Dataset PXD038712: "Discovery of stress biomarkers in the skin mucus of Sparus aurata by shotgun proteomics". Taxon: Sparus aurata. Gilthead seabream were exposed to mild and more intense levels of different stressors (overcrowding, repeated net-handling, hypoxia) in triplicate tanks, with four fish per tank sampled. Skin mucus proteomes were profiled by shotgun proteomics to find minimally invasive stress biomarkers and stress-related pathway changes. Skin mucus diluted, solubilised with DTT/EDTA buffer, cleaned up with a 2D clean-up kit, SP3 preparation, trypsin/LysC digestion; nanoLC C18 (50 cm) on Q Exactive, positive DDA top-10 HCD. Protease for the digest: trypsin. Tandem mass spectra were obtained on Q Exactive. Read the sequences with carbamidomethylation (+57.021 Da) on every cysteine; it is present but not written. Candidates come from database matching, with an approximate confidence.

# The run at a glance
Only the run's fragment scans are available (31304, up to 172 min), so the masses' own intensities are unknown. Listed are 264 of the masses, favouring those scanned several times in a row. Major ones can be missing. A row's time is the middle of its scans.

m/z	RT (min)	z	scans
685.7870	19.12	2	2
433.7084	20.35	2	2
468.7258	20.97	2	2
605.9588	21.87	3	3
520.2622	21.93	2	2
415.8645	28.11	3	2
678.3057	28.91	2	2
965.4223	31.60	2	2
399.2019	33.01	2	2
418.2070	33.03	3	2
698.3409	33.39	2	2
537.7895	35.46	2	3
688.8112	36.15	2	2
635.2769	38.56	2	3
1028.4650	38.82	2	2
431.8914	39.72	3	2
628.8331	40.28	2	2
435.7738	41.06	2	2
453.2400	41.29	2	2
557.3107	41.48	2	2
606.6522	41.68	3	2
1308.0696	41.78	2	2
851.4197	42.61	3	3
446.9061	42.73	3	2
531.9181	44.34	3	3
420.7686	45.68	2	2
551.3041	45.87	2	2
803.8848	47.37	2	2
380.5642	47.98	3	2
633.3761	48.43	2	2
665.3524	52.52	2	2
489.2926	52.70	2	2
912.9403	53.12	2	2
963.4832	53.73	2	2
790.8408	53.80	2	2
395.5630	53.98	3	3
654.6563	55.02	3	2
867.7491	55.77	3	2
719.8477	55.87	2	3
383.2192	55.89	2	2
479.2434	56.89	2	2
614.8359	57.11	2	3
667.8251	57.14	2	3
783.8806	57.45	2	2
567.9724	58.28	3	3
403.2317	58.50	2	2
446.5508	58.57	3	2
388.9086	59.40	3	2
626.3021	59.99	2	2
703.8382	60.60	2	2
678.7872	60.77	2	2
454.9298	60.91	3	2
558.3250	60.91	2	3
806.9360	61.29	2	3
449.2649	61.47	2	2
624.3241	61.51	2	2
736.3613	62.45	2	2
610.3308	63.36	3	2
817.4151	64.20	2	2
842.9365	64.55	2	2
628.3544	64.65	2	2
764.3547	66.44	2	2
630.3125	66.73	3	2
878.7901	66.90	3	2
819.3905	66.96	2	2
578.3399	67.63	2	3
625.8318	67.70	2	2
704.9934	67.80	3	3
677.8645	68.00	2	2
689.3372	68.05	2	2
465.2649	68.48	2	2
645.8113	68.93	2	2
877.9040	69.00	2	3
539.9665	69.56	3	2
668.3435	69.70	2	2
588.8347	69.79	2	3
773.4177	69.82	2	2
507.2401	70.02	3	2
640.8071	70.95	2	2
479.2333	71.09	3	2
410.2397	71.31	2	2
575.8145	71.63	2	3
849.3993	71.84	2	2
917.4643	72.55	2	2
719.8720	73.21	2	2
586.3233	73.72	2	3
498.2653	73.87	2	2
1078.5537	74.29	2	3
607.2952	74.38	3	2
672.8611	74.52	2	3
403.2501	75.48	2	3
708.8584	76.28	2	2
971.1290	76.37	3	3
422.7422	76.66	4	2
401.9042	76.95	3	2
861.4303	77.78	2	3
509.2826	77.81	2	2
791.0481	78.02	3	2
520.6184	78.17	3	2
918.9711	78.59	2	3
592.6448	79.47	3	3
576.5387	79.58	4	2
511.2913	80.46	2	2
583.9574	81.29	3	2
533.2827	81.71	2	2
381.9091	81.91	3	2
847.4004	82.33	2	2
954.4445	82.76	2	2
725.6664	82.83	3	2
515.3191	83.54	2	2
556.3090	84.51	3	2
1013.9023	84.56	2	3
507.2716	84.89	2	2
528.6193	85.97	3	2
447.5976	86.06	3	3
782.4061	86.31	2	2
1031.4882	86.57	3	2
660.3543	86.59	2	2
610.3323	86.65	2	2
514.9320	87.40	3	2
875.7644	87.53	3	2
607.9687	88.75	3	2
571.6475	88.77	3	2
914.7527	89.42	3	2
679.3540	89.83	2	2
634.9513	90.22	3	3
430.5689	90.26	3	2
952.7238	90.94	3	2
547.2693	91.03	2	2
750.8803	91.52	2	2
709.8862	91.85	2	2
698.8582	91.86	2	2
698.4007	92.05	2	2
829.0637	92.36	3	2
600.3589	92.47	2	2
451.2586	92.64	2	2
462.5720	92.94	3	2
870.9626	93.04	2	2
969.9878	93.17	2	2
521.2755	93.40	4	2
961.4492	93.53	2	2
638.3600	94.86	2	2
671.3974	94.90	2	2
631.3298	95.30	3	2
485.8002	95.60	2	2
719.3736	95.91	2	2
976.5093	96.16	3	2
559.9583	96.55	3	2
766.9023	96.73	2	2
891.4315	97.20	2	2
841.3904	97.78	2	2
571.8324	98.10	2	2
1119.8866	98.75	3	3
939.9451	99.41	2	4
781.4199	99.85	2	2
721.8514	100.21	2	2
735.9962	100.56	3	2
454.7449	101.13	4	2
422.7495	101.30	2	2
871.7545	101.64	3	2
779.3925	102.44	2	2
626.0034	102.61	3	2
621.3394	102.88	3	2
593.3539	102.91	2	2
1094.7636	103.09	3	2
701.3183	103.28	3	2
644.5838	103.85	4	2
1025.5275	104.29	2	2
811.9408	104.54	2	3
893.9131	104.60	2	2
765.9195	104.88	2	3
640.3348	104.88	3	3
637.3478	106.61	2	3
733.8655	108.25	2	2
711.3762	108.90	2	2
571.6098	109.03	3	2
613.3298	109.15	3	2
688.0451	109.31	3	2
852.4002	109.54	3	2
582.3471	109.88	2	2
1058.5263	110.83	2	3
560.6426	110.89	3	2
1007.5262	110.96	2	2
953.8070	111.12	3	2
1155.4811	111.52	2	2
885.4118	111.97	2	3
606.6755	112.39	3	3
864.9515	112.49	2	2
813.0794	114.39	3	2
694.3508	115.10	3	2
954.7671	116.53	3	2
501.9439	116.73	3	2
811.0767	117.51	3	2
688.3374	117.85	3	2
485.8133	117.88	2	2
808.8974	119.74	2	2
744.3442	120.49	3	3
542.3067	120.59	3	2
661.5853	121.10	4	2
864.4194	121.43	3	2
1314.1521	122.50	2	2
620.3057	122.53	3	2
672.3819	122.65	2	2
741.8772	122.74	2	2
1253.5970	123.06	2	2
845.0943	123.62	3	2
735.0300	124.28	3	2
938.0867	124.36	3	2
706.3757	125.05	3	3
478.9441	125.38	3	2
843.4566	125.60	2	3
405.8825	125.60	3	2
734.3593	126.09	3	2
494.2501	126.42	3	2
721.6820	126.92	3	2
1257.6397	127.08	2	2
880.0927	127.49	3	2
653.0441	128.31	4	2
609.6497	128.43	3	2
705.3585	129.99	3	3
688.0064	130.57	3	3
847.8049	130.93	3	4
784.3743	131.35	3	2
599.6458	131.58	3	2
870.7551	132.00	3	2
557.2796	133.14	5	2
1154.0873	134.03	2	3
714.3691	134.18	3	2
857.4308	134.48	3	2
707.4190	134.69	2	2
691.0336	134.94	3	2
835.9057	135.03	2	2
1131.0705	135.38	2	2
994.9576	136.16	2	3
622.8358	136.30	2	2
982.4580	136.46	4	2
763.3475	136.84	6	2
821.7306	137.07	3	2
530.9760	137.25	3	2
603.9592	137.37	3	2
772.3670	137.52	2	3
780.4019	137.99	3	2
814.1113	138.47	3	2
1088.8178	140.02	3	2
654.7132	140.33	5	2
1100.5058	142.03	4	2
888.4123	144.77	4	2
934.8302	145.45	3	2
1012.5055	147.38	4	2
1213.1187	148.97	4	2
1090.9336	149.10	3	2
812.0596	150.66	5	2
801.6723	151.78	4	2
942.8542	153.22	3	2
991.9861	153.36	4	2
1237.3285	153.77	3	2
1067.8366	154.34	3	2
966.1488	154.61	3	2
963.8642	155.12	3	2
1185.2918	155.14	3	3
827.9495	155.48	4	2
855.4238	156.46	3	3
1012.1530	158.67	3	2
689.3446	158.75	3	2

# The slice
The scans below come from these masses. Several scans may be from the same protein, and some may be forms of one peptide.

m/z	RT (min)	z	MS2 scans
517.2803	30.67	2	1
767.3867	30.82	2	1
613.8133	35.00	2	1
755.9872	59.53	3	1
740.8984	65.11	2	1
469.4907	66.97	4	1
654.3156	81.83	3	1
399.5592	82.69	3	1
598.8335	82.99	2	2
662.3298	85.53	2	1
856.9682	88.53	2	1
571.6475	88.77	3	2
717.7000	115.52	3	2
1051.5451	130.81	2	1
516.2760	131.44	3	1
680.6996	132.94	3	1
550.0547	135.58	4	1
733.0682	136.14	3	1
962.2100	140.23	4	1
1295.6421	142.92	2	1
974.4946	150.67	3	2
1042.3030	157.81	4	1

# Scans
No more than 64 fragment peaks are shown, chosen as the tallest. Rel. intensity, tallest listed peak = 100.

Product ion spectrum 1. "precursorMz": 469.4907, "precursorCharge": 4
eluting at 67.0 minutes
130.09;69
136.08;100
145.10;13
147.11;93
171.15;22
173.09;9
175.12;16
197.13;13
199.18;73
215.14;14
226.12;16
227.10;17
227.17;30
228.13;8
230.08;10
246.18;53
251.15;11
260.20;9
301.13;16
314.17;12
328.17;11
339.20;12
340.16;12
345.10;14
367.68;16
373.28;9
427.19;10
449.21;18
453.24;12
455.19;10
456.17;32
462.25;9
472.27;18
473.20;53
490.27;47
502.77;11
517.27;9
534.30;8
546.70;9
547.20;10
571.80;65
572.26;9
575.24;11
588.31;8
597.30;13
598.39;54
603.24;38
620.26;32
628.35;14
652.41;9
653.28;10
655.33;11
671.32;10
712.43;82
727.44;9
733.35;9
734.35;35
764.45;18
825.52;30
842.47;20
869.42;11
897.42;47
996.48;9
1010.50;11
Fragment assignments:
147.11,y1
246.18,y2
472.27,y4
727.44,y6
842.47,y7
490.27,y8²⁺
571.80,y9²⁺
628.35,y10²⁺
473.20,b4
620.26,b5
733.35,b6
130.09,y1-NH3
226.12,b2-H2O
227.10,b2-NH3
340.16,b3-H2O
455.19,b4-H2O
456.17,b4-NH3
603.24,b5-NH3
197.13,internal VP
230.08,internal DN
301.13,internal YH
345.10,internal DND
572.26,internal YHDR
136.08,immonium Y
Top candidate: KDNDFIYHDRVPEVK [99%]

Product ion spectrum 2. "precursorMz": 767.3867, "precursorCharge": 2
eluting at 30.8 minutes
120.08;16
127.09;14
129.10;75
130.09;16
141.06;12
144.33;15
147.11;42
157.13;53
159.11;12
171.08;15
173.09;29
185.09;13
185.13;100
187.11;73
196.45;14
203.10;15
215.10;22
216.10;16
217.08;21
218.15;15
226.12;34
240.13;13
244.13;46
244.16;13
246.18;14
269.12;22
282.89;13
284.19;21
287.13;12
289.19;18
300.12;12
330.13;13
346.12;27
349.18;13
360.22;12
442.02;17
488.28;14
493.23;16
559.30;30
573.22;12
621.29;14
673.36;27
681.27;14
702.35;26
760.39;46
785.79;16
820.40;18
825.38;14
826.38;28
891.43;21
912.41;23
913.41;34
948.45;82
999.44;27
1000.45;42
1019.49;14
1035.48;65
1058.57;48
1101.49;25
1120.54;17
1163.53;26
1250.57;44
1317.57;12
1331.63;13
Fragment assignments:
147.11,y1
218.15,y2
289.19,y3
360.22,y4
488.28,y5
673.36,y7
760.39,y8
891.43,y9
948.45,y10
1035.48,y11
1163.53,y13
1250.57,y14
185.13,b2
284.19,b3
129.10,y1-H2O
130.09,y1-NH3
1331.63,y15-H2O
157.13,a2
216.10,internal SGA
226.12,internal VSG-H2O
244.13,internal VSG
Top candidate: AIVSGASGMSGQQAAAK [99%]

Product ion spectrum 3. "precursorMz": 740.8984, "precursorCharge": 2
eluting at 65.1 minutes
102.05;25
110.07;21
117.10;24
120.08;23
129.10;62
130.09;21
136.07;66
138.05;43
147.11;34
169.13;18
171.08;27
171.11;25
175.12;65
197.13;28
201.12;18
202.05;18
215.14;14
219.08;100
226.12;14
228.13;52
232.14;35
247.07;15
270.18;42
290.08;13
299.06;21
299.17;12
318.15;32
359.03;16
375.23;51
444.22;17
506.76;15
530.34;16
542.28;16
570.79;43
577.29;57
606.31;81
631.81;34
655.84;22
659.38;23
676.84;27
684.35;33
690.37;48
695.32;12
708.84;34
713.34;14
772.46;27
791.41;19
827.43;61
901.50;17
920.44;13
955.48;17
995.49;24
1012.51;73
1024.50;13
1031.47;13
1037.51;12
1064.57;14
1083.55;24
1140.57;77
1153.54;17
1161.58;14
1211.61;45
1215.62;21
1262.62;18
Fragment assignments:
175.12,y1
375.23,y3
577.29,y5
690.37,y6
827.43,y7
955.48,y8
1012.51,y9
506.76,y9²⁺
1083.55,y10
542.28,y10²⁺
1140.57,y11
570.79,y11²⁺
1211.61,y12
606.31,y12²⁺
655.84,y13²⁺
684.35,y14²⁺
171.11,b2
270.18,b3
791.41,b9
201.12,internal IS
299.17,internal VAGA
110.07,immonium H
Top candidate: LGVAGAGQHISDSLR [99%]
Further peaks fit a co-eluting peptide: VQVERDPEAEYEIENLKR, 3+, precursor 739.71. Ions: b2 228.13, y4 530.34, y5 659.38, y6 772.46, y7 901.50, b9 1024.50, y8 1064.57, b10 1153.54

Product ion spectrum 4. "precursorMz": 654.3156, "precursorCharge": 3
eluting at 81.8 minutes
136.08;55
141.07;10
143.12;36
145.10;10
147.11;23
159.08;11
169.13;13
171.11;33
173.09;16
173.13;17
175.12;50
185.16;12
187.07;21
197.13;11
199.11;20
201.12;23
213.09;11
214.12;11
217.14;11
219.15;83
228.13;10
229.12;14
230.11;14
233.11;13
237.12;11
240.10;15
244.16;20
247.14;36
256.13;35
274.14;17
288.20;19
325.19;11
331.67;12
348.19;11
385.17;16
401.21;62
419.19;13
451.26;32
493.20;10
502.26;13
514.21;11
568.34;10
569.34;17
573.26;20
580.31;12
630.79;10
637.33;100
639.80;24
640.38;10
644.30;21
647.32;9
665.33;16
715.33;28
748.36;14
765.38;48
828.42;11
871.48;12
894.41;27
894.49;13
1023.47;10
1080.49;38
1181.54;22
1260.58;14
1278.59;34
Fragment assignments:
175.12,y1
288.20,y2
451.26,y3
580.31,y4
637.33,y5
765.38,y6
1023.47,y8
1080.49,y9
1181.54,y10
1278.59,y11
639.80,y11²⁺
247.14,b2
348.19,b3
748.36,y6-NH3
1260.58,y11-H2O
630.79,y11-H2O²⁺
401.21,b4-H2O
502.26,b5-H2O
665.33,b6-H2O
219.15,a2
141.07,internal TG-H2O
145.10,internal TA-CO
159.08,internal TG
171.11,internal PT-CO
173.09,internal TA
173.13,internal VT-CO
187.07,internal GE
199.11,internal PT
201.12,internal VT
256.13,internal PTG
274.14,internal TAT
385.17,internal PTGE
419.19,internal YPTG
514.21,internal PTGEE
136.08,immonium Y
Top candidate: FVTATYPTGEEQGEYIR [99%]

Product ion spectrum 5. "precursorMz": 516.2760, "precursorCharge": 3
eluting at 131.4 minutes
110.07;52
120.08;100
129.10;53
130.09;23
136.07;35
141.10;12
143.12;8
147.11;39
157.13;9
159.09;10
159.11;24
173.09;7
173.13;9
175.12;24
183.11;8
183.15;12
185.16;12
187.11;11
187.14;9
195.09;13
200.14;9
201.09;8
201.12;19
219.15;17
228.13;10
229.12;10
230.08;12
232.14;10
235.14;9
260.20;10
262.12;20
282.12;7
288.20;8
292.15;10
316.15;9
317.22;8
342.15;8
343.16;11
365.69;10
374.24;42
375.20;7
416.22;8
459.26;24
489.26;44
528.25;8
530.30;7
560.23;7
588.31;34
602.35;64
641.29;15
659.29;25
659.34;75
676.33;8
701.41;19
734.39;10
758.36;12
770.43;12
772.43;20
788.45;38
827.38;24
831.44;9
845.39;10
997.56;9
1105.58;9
Fragment assignments:
175.12,y1
232.14,y2
459.26,y4
588.31,y5
659.34,y6
772.43,y7
262.12,b2
375.20,b3
676.33,b6
758.36,b7-NH3
120.08,immonium F
Top candidate: FNIATEVIAENLGR [90%]
Further peaks fit a co-eluting peptide: VFGHSMVSVLDGGLK, 3+, precursor 515.94. Ions: y1 147.11, y2 260.20, y3 317.22, y4 374.24, y5 489.26, b5 528.25, y6 602.35, b6 659.29, y7 701.41, y8 788.45, b8 845.39, y11 1105.58

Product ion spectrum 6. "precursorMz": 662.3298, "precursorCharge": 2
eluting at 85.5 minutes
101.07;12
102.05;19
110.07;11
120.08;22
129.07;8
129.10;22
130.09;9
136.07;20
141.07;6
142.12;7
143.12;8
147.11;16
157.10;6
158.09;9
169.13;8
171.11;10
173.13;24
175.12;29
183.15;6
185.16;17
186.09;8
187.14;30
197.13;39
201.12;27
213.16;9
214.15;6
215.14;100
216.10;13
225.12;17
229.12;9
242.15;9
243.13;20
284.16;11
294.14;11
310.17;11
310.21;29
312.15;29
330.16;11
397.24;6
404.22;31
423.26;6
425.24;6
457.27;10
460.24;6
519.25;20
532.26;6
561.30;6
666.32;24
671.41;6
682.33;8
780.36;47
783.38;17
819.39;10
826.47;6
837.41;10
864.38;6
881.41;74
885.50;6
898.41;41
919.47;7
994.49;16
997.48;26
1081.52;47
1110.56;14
Fragment assignments:
175.12,y1
404.22,y3
519.25,y4
666.32,y5
780.36,y6
881.41,y7
994.49,y8
1081.52,y9
243.13,b2
330.16,b3
158.09,y1-NH3
864.38,y7-NH3
532.26,y9-H2O²⁺
225.12,b2-H2O
312.15,b3-H2O
425.24,b4-H2O
102.05,a1
215.14,a2
173.13,internal LS-CO
201.12,internal LS
216.10,internal TN
101.07,immonium Q
120.08,immonium F
Top candidate: ELSLTNFDTQR [99%]
Further peaks fit a co-eluting peptide: LTLVDTGSDIYK, 2+, precursor 662.85. Ions: y1 147.11, y2 310.17, y3 423.26, y6 682.33, y7 783.38, y8 898.41, y9 997.48, y10 1110.56

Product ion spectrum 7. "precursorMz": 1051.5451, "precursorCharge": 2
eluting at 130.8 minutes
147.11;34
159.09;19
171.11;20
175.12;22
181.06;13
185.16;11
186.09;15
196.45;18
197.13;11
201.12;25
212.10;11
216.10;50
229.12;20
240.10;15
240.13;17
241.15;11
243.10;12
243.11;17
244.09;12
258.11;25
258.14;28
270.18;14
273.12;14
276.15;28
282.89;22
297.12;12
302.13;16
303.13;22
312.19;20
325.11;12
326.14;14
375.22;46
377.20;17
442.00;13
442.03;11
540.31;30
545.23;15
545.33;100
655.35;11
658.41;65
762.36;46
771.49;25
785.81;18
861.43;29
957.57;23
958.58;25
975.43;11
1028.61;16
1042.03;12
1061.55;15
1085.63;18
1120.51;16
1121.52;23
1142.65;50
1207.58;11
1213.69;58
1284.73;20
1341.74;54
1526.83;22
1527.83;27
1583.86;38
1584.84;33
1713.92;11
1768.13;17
Fragment assignments: -
Top candidate: none found

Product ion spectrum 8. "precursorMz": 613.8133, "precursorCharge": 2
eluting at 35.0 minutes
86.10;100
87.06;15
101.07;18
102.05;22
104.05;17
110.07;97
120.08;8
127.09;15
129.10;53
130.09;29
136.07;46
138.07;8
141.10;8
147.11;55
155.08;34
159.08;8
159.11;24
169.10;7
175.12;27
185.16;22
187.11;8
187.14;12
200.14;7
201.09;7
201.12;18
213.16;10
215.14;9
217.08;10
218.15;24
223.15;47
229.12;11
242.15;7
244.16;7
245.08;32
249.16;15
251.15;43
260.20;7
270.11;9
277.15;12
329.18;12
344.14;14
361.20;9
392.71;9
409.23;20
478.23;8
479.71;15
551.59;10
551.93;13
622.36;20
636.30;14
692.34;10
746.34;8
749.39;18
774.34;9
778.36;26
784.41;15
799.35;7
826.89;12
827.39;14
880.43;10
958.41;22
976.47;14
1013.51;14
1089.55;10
Fragment assignments:
147.11,y1
218.15,y2
478.23,y4
976.47,y8
1089.55,y9
251.15,b2
636.30,b5
749.39,b6
880.43,b7
129.10,y1-H2O
130.09,y1-NH3
200.14,y2-H2O
201.12,y2-NH3
329.18,y3-H2O
361.20,b3-H2O
223.15,a2
201.09,internal EA
242.15,internal LQ
86.10,immonium L/I
101.07,immonium Q
102.05,immonium E
104.05,immonium M
110.07,immonium H
Top candidate: HLQEQLMEAK [99%]

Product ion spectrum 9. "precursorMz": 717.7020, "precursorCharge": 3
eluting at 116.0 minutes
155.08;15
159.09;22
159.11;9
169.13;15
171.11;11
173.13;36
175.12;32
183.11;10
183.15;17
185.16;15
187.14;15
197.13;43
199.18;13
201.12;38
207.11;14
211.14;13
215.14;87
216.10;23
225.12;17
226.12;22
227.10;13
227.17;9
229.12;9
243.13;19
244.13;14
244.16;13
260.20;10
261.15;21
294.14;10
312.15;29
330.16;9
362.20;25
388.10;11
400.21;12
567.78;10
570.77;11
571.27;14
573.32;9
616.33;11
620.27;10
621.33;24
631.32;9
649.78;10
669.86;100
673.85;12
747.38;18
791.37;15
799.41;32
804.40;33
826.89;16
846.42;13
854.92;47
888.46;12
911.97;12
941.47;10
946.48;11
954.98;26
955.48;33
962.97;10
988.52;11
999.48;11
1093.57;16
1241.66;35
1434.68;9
Fragment assignments:
261.15,y2
362.20,y3
616.33,y10²⁺
673.85,y11²⁺
747.38,y12²⁺
804.40,y13²⁺
854.92,y14²⁺
954.98,y16²⁺
243.13,b2
330.16,b3
244.13,y2-NH3
846.42,y14-NH3²⁺
946.48,y16-NH3²⁺
225.12,b2-H2O
312.15,b3-H2O
215.14,a2
955.48,y16²⁺ 13C
Top candidate: ELSLTNFDTQRLEEITNK [99%]

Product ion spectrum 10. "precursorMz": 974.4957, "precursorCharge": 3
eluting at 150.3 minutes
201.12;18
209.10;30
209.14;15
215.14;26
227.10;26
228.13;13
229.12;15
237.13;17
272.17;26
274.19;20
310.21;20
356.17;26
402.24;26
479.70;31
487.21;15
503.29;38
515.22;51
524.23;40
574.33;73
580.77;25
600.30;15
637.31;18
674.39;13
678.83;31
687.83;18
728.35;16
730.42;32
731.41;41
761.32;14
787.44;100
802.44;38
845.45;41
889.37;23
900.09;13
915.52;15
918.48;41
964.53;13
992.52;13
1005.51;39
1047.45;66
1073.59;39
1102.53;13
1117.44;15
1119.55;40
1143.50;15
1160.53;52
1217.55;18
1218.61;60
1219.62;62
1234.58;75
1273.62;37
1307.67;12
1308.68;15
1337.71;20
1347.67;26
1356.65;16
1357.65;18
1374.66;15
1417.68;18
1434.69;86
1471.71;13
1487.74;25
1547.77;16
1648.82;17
Fragment assignments:
274.19,y2
402.24,y3
503.29,y4
574.33,y5
730.42,y7
787.44,y8
918.48,y9
1005.51,y10
1119.55,y11
1234.58,y12
1347.67,y13
1434.69,y14
1547.77,y15
1648.82,y16
761.32,b6
889.37,b8
1047.45,b10
524.23,b10²⁺
1160.53,b11
580.77,b11²⁺
1273.62,b12
637.31,b12²⁺
1374.66,b13
687.83,b13²⁺
1487.74,b14
1102.53,y11-NH3
1217.55,y12-NH3
479.70,b9-H2O²⁺
515.22,b10-H2O²⁺
1143.50,b11-NH3
1356.65,b13-H2O
678.83,b13-H2O²⁺
201.12,internal IS
215.14,internal LT
228.13,internal QV
229.12,internal LD
1357.65,b13-H2O 13C
Top candidate: CSRDELGASAILTISLDNSMGGVATQVR [90%]

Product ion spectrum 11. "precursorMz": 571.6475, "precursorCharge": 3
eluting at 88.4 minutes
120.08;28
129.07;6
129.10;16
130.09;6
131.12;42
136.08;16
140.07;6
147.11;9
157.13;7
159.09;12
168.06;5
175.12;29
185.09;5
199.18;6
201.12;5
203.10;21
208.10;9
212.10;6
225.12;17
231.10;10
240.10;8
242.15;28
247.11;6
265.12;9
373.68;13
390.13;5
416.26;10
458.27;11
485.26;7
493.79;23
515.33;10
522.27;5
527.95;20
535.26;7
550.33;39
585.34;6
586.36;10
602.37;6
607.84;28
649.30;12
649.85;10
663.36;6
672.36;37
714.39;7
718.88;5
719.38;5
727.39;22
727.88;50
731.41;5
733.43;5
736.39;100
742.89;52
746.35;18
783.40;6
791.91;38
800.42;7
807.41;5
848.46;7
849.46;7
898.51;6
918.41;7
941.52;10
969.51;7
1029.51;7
Fragment assignments:
175.12,y1
602.37,y5
731.41,y6
458.27,y8²⁺
493.79,y9²⁺
550.33,y10²⁺
607.84,y11²⁺
672.36,y12²⁺
736.39,y13²⁺
800.42,y14²⁺
242.15,b2
585.34,y5-NH3
714.39,y6-NH3
898.51,y8-NH3
663.36,y12-H2O²⁺
727.39,y13-H2O²⁺
727.88,y13-NH3²⁺
791.91,y14-NH3²⁺
225.12,b2-NH3
201.12,internal VT
Top candidate: LQQEDLAAIEAVTRR [99%]
Further peaks fit a co-eluting peptide: TEWLRPSVPNSSWR, 3+, precursor 572.29. Ions: b2 231.10, y4 535.26, y5 649.30, y6 746.35, b8 969.51, y9 1029.51

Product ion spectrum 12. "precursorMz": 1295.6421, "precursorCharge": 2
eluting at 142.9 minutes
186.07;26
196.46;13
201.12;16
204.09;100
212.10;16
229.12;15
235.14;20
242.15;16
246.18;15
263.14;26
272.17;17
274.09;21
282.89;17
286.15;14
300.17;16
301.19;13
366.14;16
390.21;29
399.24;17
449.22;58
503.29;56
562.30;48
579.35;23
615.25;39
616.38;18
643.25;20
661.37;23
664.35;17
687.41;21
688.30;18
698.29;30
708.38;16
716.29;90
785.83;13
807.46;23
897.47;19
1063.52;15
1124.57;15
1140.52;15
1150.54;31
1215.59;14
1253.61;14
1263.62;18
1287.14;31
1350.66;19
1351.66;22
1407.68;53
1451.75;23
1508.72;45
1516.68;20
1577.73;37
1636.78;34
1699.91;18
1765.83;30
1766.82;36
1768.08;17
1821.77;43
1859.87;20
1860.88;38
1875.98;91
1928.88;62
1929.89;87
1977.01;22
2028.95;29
Fragment assignments:
390.21,y3
503.29,y4
616.38,y5
687.41,y6
1063.52,y9
1150.54,y10
1263.62,y11
1350.66,y12
1407.68,y13
1508.72,y14
1636.78,y15
1765.83,y16
1928.88,y17
263.14,b2
449.22,b3
562.30,b4
661.37,b5
235.14,a2
399.24,internal VWL
1351.66,y12 13C
1766.82,y16 13C
1929.89,y17 13C
Top candidate: YVWLVYEQTGSLSCSEAILTNR at M+1 [99%]

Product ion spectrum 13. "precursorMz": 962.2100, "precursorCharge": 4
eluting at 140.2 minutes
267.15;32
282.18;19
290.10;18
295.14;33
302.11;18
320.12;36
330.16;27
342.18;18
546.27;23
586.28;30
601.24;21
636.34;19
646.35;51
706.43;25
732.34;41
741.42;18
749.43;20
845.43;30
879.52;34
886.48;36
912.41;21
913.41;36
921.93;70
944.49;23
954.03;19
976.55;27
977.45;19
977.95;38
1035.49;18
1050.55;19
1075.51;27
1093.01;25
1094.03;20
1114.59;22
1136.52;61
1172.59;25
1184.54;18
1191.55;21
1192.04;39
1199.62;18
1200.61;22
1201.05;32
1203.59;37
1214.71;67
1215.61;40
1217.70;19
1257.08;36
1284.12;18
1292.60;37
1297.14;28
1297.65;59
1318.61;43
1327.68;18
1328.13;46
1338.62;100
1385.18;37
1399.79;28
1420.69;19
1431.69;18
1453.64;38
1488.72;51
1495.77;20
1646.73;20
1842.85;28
Fragment assignments:
1646.73,y14
1842.85,y16
921.93,y16²⁺
1035.49,y18²⁺
1093.01,y19²⁺
1136.52,y20²⁺
1257.08,y22²⁺
1292.60,y23²⁺
1328.13,y24²⁺
330.16,b3
732.34,b7
1191.55,b12
913.41,y16-NH3²⁺
977.45,y17-NH3²⁺
1192.04,y21-NH3²⁺
601.24,b6-H2O
290.10,internal SDS
977.95,y17-NH3²⁺ 13C
Top candidate: TDISDSLSTSALAALQSDVQPVGHDYVEEVRNDEGK [90%]

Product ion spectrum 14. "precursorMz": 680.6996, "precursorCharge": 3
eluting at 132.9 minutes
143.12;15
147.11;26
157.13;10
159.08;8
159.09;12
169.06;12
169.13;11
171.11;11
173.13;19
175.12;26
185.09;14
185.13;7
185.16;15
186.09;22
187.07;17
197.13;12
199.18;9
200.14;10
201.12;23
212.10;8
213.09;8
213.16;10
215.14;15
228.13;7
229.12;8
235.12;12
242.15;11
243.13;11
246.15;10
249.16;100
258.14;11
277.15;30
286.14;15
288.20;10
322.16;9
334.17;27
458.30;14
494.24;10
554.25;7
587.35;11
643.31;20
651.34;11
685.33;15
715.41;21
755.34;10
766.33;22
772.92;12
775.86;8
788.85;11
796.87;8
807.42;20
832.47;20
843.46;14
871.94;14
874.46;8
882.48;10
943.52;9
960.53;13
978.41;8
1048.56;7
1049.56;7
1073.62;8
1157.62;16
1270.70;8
Fragment assignments:
175.12,y1
288.20,y2
458.30,y4
587.35,y5
715.41,y6
843.46,y7
1157.62,y10
1270.70,y11
277.15,b2
249.16,a2
242.15,internal ALG
Top candidate: YLDALGHLSNLQQEGLIR [99%]

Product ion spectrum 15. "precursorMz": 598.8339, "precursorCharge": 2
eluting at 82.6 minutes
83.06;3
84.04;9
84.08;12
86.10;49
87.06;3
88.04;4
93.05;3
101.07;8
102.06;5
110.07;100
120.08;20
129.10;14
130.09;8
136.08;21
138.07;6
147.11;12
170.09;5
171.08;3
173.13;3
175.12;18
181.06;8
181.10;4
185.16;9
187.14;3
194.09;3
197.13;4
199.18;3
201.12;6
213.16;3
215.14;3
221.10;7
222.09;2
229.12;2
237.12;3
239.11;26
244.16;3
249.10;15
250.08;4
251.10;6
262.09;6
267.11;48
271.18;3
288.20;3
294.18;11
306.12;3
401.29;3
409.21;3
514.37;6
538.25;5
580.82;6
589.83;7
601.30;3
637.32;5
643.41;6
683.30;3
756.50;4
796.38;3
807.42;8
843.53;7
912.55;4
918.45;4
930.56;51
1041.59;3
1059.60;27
Fragment assignments:
175.12,y1
288.20,y2
401.29,y3
514.37,y4
643.41,y5
756.50,y6
843.53,y7
930.56,y8
1059.60,y9
267.11,b2
683.30,b6
796.38,b7
271.18,y2-NH3
912.55,y8-H2O
1041.59,y9-H2O
249.10,b2-H2O
239.11,a2
589.83,p-H2O²⁺
173.13,internal SL-CO
201.12,internal SL
84.04,immonium E-H2O
86.10,immonium L/I
102.06,immonium E
110.07,immonium H
Top candidate: HESSLEILLR [99%]

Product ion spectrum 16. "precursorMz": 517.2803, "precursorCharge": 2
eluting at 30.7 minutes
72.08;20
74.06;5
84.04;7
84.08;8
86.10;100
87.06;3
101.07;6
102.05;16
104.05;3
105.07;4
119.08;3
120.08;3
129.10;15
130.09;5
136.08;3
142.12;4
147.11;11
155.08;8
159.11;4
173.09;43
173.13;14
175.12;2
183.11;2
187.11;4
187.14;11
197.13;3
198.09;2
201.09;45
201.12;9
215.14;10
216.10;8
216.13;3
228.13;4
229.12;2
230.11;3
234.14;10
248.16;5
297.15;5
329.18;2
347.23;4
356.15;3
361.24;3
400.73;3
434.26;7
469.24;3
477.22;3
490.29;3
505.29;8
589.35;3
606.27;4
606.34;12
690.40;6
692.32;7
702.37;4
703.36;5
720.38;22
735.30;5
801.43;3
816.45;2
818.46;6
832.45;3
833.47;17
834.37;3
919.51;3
Fragment assignments:
147.11,y1
234.14,y2
347.23,y3
434.26,y4
505.29,y5
606.34,y6
720.38,y7
833.47,y8
201.09,b2
129.10,y1-H2O
130.09,y1-NH3
216.13,y2-H2O
702.37,y7-H2O
703.36,y7-NH3
816.45,y8-NH3
173.09,a2
173.13,internal SL-CO
183.11,internal SL-H2O
198.09,internal NT-H2O
201.12,internal SL
216.10,internal NT
228.13,internal IN
329.18,internal INT
74.06,immonium T
84.04,immonium E-H2O
84.08,immonium K-NH3
86.10,immonium L/I
87.06,immonium N
102.05,immonium E
Top candidate: AEINTASLSK [99%]

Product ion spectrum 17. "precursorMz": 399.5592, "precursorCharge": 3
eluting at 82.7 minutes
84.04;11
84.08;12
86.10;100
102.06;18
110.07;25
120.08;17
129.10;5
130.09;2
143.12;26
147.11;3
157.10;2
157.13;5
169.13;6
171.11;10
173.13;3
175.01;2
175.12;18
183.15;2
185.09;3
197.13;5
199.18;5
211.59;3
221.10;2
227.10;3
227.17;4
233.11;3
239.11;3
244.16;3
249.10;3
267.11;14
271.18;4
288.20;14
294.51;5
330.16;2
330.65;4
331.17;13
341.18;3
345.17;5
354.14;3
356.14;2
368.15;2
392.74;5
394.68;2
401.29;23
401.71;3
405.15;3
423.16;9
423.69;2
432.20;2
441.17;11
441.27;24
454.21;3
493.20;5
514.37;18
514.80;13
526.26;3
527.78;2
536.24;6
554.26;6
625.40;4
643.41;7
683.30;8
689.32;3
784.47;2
The same neutral mass as scan 15, at another charge and at about the same time. The peaks in common include scan 15's b2, b6, y1, y2, y3, y4 and y5.
Fragment assignments:
175.12,y1
288.20,y2
401.29,y3
514.37,y4
643.41,y5
267.11,b2
354.14,b3
441.17,b4
554.26,b5
683.30,b6
271.18,y2-NH3
625.40,y5-H2O
249.10,b2-H2O
423.16,b4-H2O
536.24,b5-H2O
239.11,a2
526.26,a5
199.18,internal IL-CO
227.17,internal IL
330.16,internal SLE
84.04,immonium E-H2O
86.10,immonium L/I
102.06,immonium E
110.07,immonium H
Top candidate: HESSLEILLR [99%]

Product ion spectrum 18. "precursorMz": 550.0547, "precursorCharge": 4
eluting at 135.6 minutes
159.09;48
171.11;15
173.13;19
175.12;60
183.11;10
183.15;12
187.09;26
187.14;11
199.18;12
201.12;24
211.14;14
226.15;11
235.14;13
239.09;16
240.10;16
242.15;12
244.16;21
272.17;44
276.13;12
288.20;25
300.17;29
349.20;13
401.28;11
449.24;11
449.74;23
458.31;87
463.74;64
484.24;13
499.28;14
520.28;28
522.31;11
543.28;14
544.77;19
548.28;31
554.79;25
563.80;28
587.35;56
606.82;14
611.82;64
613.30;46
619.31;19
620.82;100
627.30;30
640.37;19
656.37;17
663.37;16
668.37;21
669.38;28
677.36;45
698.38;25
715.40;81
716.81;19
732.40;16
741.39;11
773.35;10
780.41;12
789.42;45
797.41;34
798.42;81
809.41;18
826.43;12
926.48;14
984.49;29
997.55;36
Fragment assignments:
175.12,y1
288.20,y2
401.28,y3
458.31,y4
587.35,y5
715.40,y6
548.28,b4
619.31,b5
732.40,b6
789.42,b7
926.48,b8
463.74,b8²⁺
520.28,b9²⁺
563.80,b10²⁺
620.82,b11²⁺
677.36,b12²⁺
741.39,b13²⁺
698.38,y6-NH3
349.20,y6-H2O²⁺
826.43,y7-NH3
554.79,b10-H2O²⁺
611.82,b11-H2O²⁺
171.11,internal LG
173.13,internal LS-CO
183.11,internal LS-H2O
201.12,internal LS
242.15,internal LQ
Top candidate: RYLDALGHLSNLQQEGLIR at M+1 [99%]

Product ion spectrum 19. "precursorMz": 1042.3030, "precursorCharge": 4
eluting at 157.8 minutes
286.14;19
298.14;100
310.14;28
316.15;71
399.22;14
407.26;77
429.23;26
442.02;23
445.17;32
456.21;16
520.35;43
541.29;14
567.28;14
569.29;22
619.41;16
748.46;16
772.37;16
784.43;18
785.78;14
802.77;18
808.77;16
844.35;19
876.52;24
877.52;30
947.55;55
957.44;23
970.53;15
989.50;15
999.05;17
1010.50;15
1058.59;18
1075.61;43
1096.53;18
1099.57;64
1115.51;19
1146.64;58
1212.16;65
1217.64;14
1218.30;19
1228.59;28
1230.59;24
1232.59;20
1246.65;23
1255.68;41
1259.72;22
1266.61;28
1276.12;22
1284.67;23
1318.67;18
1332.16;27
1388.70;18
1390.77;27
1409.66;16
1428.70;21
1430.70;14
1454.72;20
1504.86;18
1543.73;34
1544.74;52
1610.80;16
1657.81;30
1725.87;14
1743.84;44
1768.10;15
Fragment assignments:
407.26,y3
520.35,y4
619.41,y5
748.46,y6
876.52,y7
947.55,y8
1075.61,y9
1146.64,y10
1259.72,y11
1390.77,y12
1212.16,y22²⁺
1255.68,y23²⁺
1217.64,y33³⁺
1246.65,y34³⁺
316.15,b3
429.23,b4
970.53,b9
1099.57,b10
1428.70,b13
1543.73,b14
772.37,b14²⁺
1743.84,b16
1096.53,b20²⁺
1332.16,b25²⁺
1388.70,b26²⁺
1058.59,y9-NH3
298.14,b3-H2O
569.29,b6-H2O
1266.61,b24-H2O²⁺
445.17,internal PTMD
1544.74,b14 13C
Top candidate: DTVLSALNREPTMDISPETVGTLSLIMLAQAQEVIFLK and a sodium ion in place of a proton (+21.982 Da), position not fixed by the fragments [90%]

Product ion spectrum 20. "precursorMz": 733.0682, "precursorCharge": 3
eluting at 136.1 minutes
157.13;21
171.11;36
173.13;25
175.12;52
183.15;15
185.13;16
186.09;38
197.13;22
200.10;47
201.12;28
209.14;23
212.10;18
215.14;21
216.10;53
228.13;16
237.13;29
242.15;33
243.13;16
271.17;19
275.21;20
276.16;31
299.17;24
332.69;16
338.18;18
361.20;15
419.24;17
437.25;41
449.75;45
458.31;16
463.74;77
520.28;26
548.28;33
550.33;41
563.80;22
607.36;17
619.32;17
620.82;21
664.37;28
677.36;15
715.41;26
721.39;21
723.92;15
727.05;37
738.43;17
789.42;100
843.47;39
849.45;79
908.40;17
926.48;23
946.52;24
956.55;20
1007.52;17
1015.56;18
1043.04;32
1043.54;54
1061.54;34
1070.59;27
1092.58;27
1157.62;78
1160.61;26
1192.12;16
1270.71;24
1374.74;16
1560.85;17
Fragment assignments:
175.12,y1
458.31,y4
715.41,y6
843.47,y7
956.55,y8
1070.59,y9
1157.62,y10
1270.71,y11
548.28,b4
619.32,b5
789.42,b7
926.48,b8
463.74,b8²⁺
520.28,b9²⁺
563.80,b10²⁺
620.82,b11²⁺
677.36,b12²⁺
271.17,y2-NH3
1560.85,y14-NH3
727.05,p-NH3³⁺
242.15,internal ALG
338.18,internal HLS
Top candidate: RYLDALGHLSNLQQEGLIR at M+1 [99%]

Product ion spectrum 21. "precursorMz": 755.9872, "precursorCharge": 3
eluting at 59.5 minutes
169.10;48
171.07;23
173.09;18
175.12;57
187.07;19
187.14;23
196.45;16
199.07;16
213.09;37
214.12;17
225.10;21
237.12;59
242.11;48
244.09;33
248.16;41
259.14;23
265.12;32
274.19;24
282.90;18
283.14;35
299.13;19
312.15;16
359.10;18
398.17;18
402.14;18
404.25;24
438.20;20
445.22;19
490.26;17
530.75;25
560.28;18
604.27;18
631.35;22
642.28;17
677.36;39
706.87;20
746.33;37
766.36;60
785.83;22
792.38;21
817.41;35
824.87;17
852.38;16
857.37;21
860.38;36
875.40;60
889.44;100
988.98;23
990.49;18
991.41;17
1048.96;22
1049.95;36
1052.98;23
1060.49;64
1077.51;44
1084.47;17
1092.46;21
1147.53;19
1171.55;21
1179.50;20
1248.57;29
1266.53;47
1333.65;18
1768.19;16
Fragment assignments: -
Top candidate: not identified

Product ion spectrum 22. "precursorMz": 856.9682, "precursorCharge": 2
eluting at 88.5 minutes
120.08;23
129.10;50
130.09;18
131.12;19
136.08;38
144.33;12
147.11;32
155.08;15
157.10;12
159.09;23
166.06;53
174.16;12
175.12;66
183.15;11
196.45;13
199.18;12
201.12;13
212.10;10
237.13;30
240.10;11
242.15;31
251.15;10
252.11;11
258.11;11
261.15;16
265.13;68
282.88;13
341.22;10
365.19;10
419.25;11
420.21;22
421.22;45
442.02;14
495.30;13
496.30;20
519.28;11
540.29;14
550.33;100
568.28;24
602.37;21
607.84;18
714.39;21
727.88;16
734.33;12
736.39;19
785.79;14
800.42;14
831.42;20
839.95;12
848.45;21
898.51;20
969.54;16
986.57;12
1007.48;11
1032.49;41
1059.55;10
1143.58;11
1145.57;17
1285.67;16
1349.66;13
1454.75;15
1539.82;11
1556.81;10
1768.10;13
Same neutral mass as scan 11, at another charge and at about the same time. Shared peaks include that scan's b2, y1, y5, y10²⁺, y11²⁺, y13²⁺ and y14²⁺.
Fragment assignments:
175.12,y1
602.37,y5
986.57,y9
550.33,y10²⁺
607.84,y11²⁺
736.39,y13²⁺
800.42,y14²⁺
242.15,b2
714.39,y6-NH3
898.51,y8-NH3
969.54,y9-NH3
1454.75,y13-NH3
727.88,y13-NH3²⁺
848.45,p-NH3²⁺
Top candidate: LQQEDLAAIEAVTRR [99%]

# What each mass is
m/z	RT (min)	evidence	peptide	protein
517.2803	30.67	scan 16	AEINTASLSK	Aldo-keto reductase family 1 member B7-like (A0A671VUF3)
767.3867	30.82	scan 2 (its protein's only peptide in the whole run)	AIVSGASGMSGQQAAAK	yeats2 (rests on one peptide)
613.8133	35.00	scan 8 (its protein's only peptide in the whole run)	HLQEQLMEAK	TPR (rests on one peptide)
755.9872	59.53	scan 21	not assigned	-
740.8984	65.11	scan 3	LGVAGAGQHISDSLR	Aldo-keto reductase family 1 member B7-like (A0A671VUF3)
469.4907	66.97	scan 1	KDNDFIYHDRVPEVK	pdcd6ip
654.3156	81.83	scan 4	FVTATYPTGEEQGEYIR	pdcd6ip
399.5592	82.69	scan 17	HESSLEILLR	pdcd6ip
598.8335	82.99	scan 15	HESSLEILLR	pdcd6ip
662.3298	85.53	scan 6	ELSLTNFDTQR	Aldo-keto reductase family 1 member B7-like (A0A671VUF3)
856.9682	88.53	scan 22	LQQEDLAAIEAVTRR	Aldo-keto reductase family 1 member B7-like (A0A671VUF3)
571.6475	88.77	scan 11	LQQEDLAAIEAVTRR	Aldo-keto reductase family 1 member B7-like (A0A671VUF3)
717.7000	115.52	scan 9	ELSLTNFDTQRLEEITNK	Aldo-keto reductase family 1 member B7-like (A0A671VUF3)
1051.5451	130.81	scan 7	not assigned	-
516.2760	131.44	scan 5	FNIATEVIAENLGR	fadd
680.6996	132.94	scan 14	YLDALGHLSNLQQEGLIR	Aldo-keto reductase family 1 member B7-like (A0A671VUF3)
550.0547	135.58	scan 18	RYLDALGHLSNLQQEGLIR at M+1	Aldo-keto reductase family 1 member B7-like (A0A671VUF3)
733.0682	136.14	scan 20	RYLDALGHLSNLQQEGLIR at M+1	Aldo-keto reductase family 1 member B7-like (A0A671VUF3)
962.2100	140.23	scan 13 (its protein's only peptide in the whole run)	TDISDSLSTSALAALQSDVQPVGHDYVEEVRNDEGK	ZFR (rests on one peptide)
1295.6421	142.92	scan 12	YVWLVYEQTGSLSCSEAILTNR at M+1	pebp1
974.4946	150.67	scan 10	CSRDELGASAILTISLDNSMGGVATQVR	scinla
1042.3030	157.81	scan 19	DTVLSALNREPTMDISPETVGTLSLIMLAQAQEVIFLK, carrying a sodium ion in place of a proton (+21.982 Da) at an undetermined site	pdcd6ip

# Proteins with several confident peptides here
- Scans 1, 4, 15, 17 and 19: 4 peptides of Programmed cell death 6-interacting protein (pdcd6ip, A0A671U1Q6). These scans cover residues 24-40, 60-69, 164-201 and 312-326 of its 935 residues.
- Scans 3, 6, 9, 11, 14, 16, 18, 20 and 22: 7 peptides of Aldo-keto reductase family 1 member B7-like (LOC115585596, A0A671VUF3). These scans cover residues 132-168, 226-235, 290-304 and 312-326 of its 343 residues.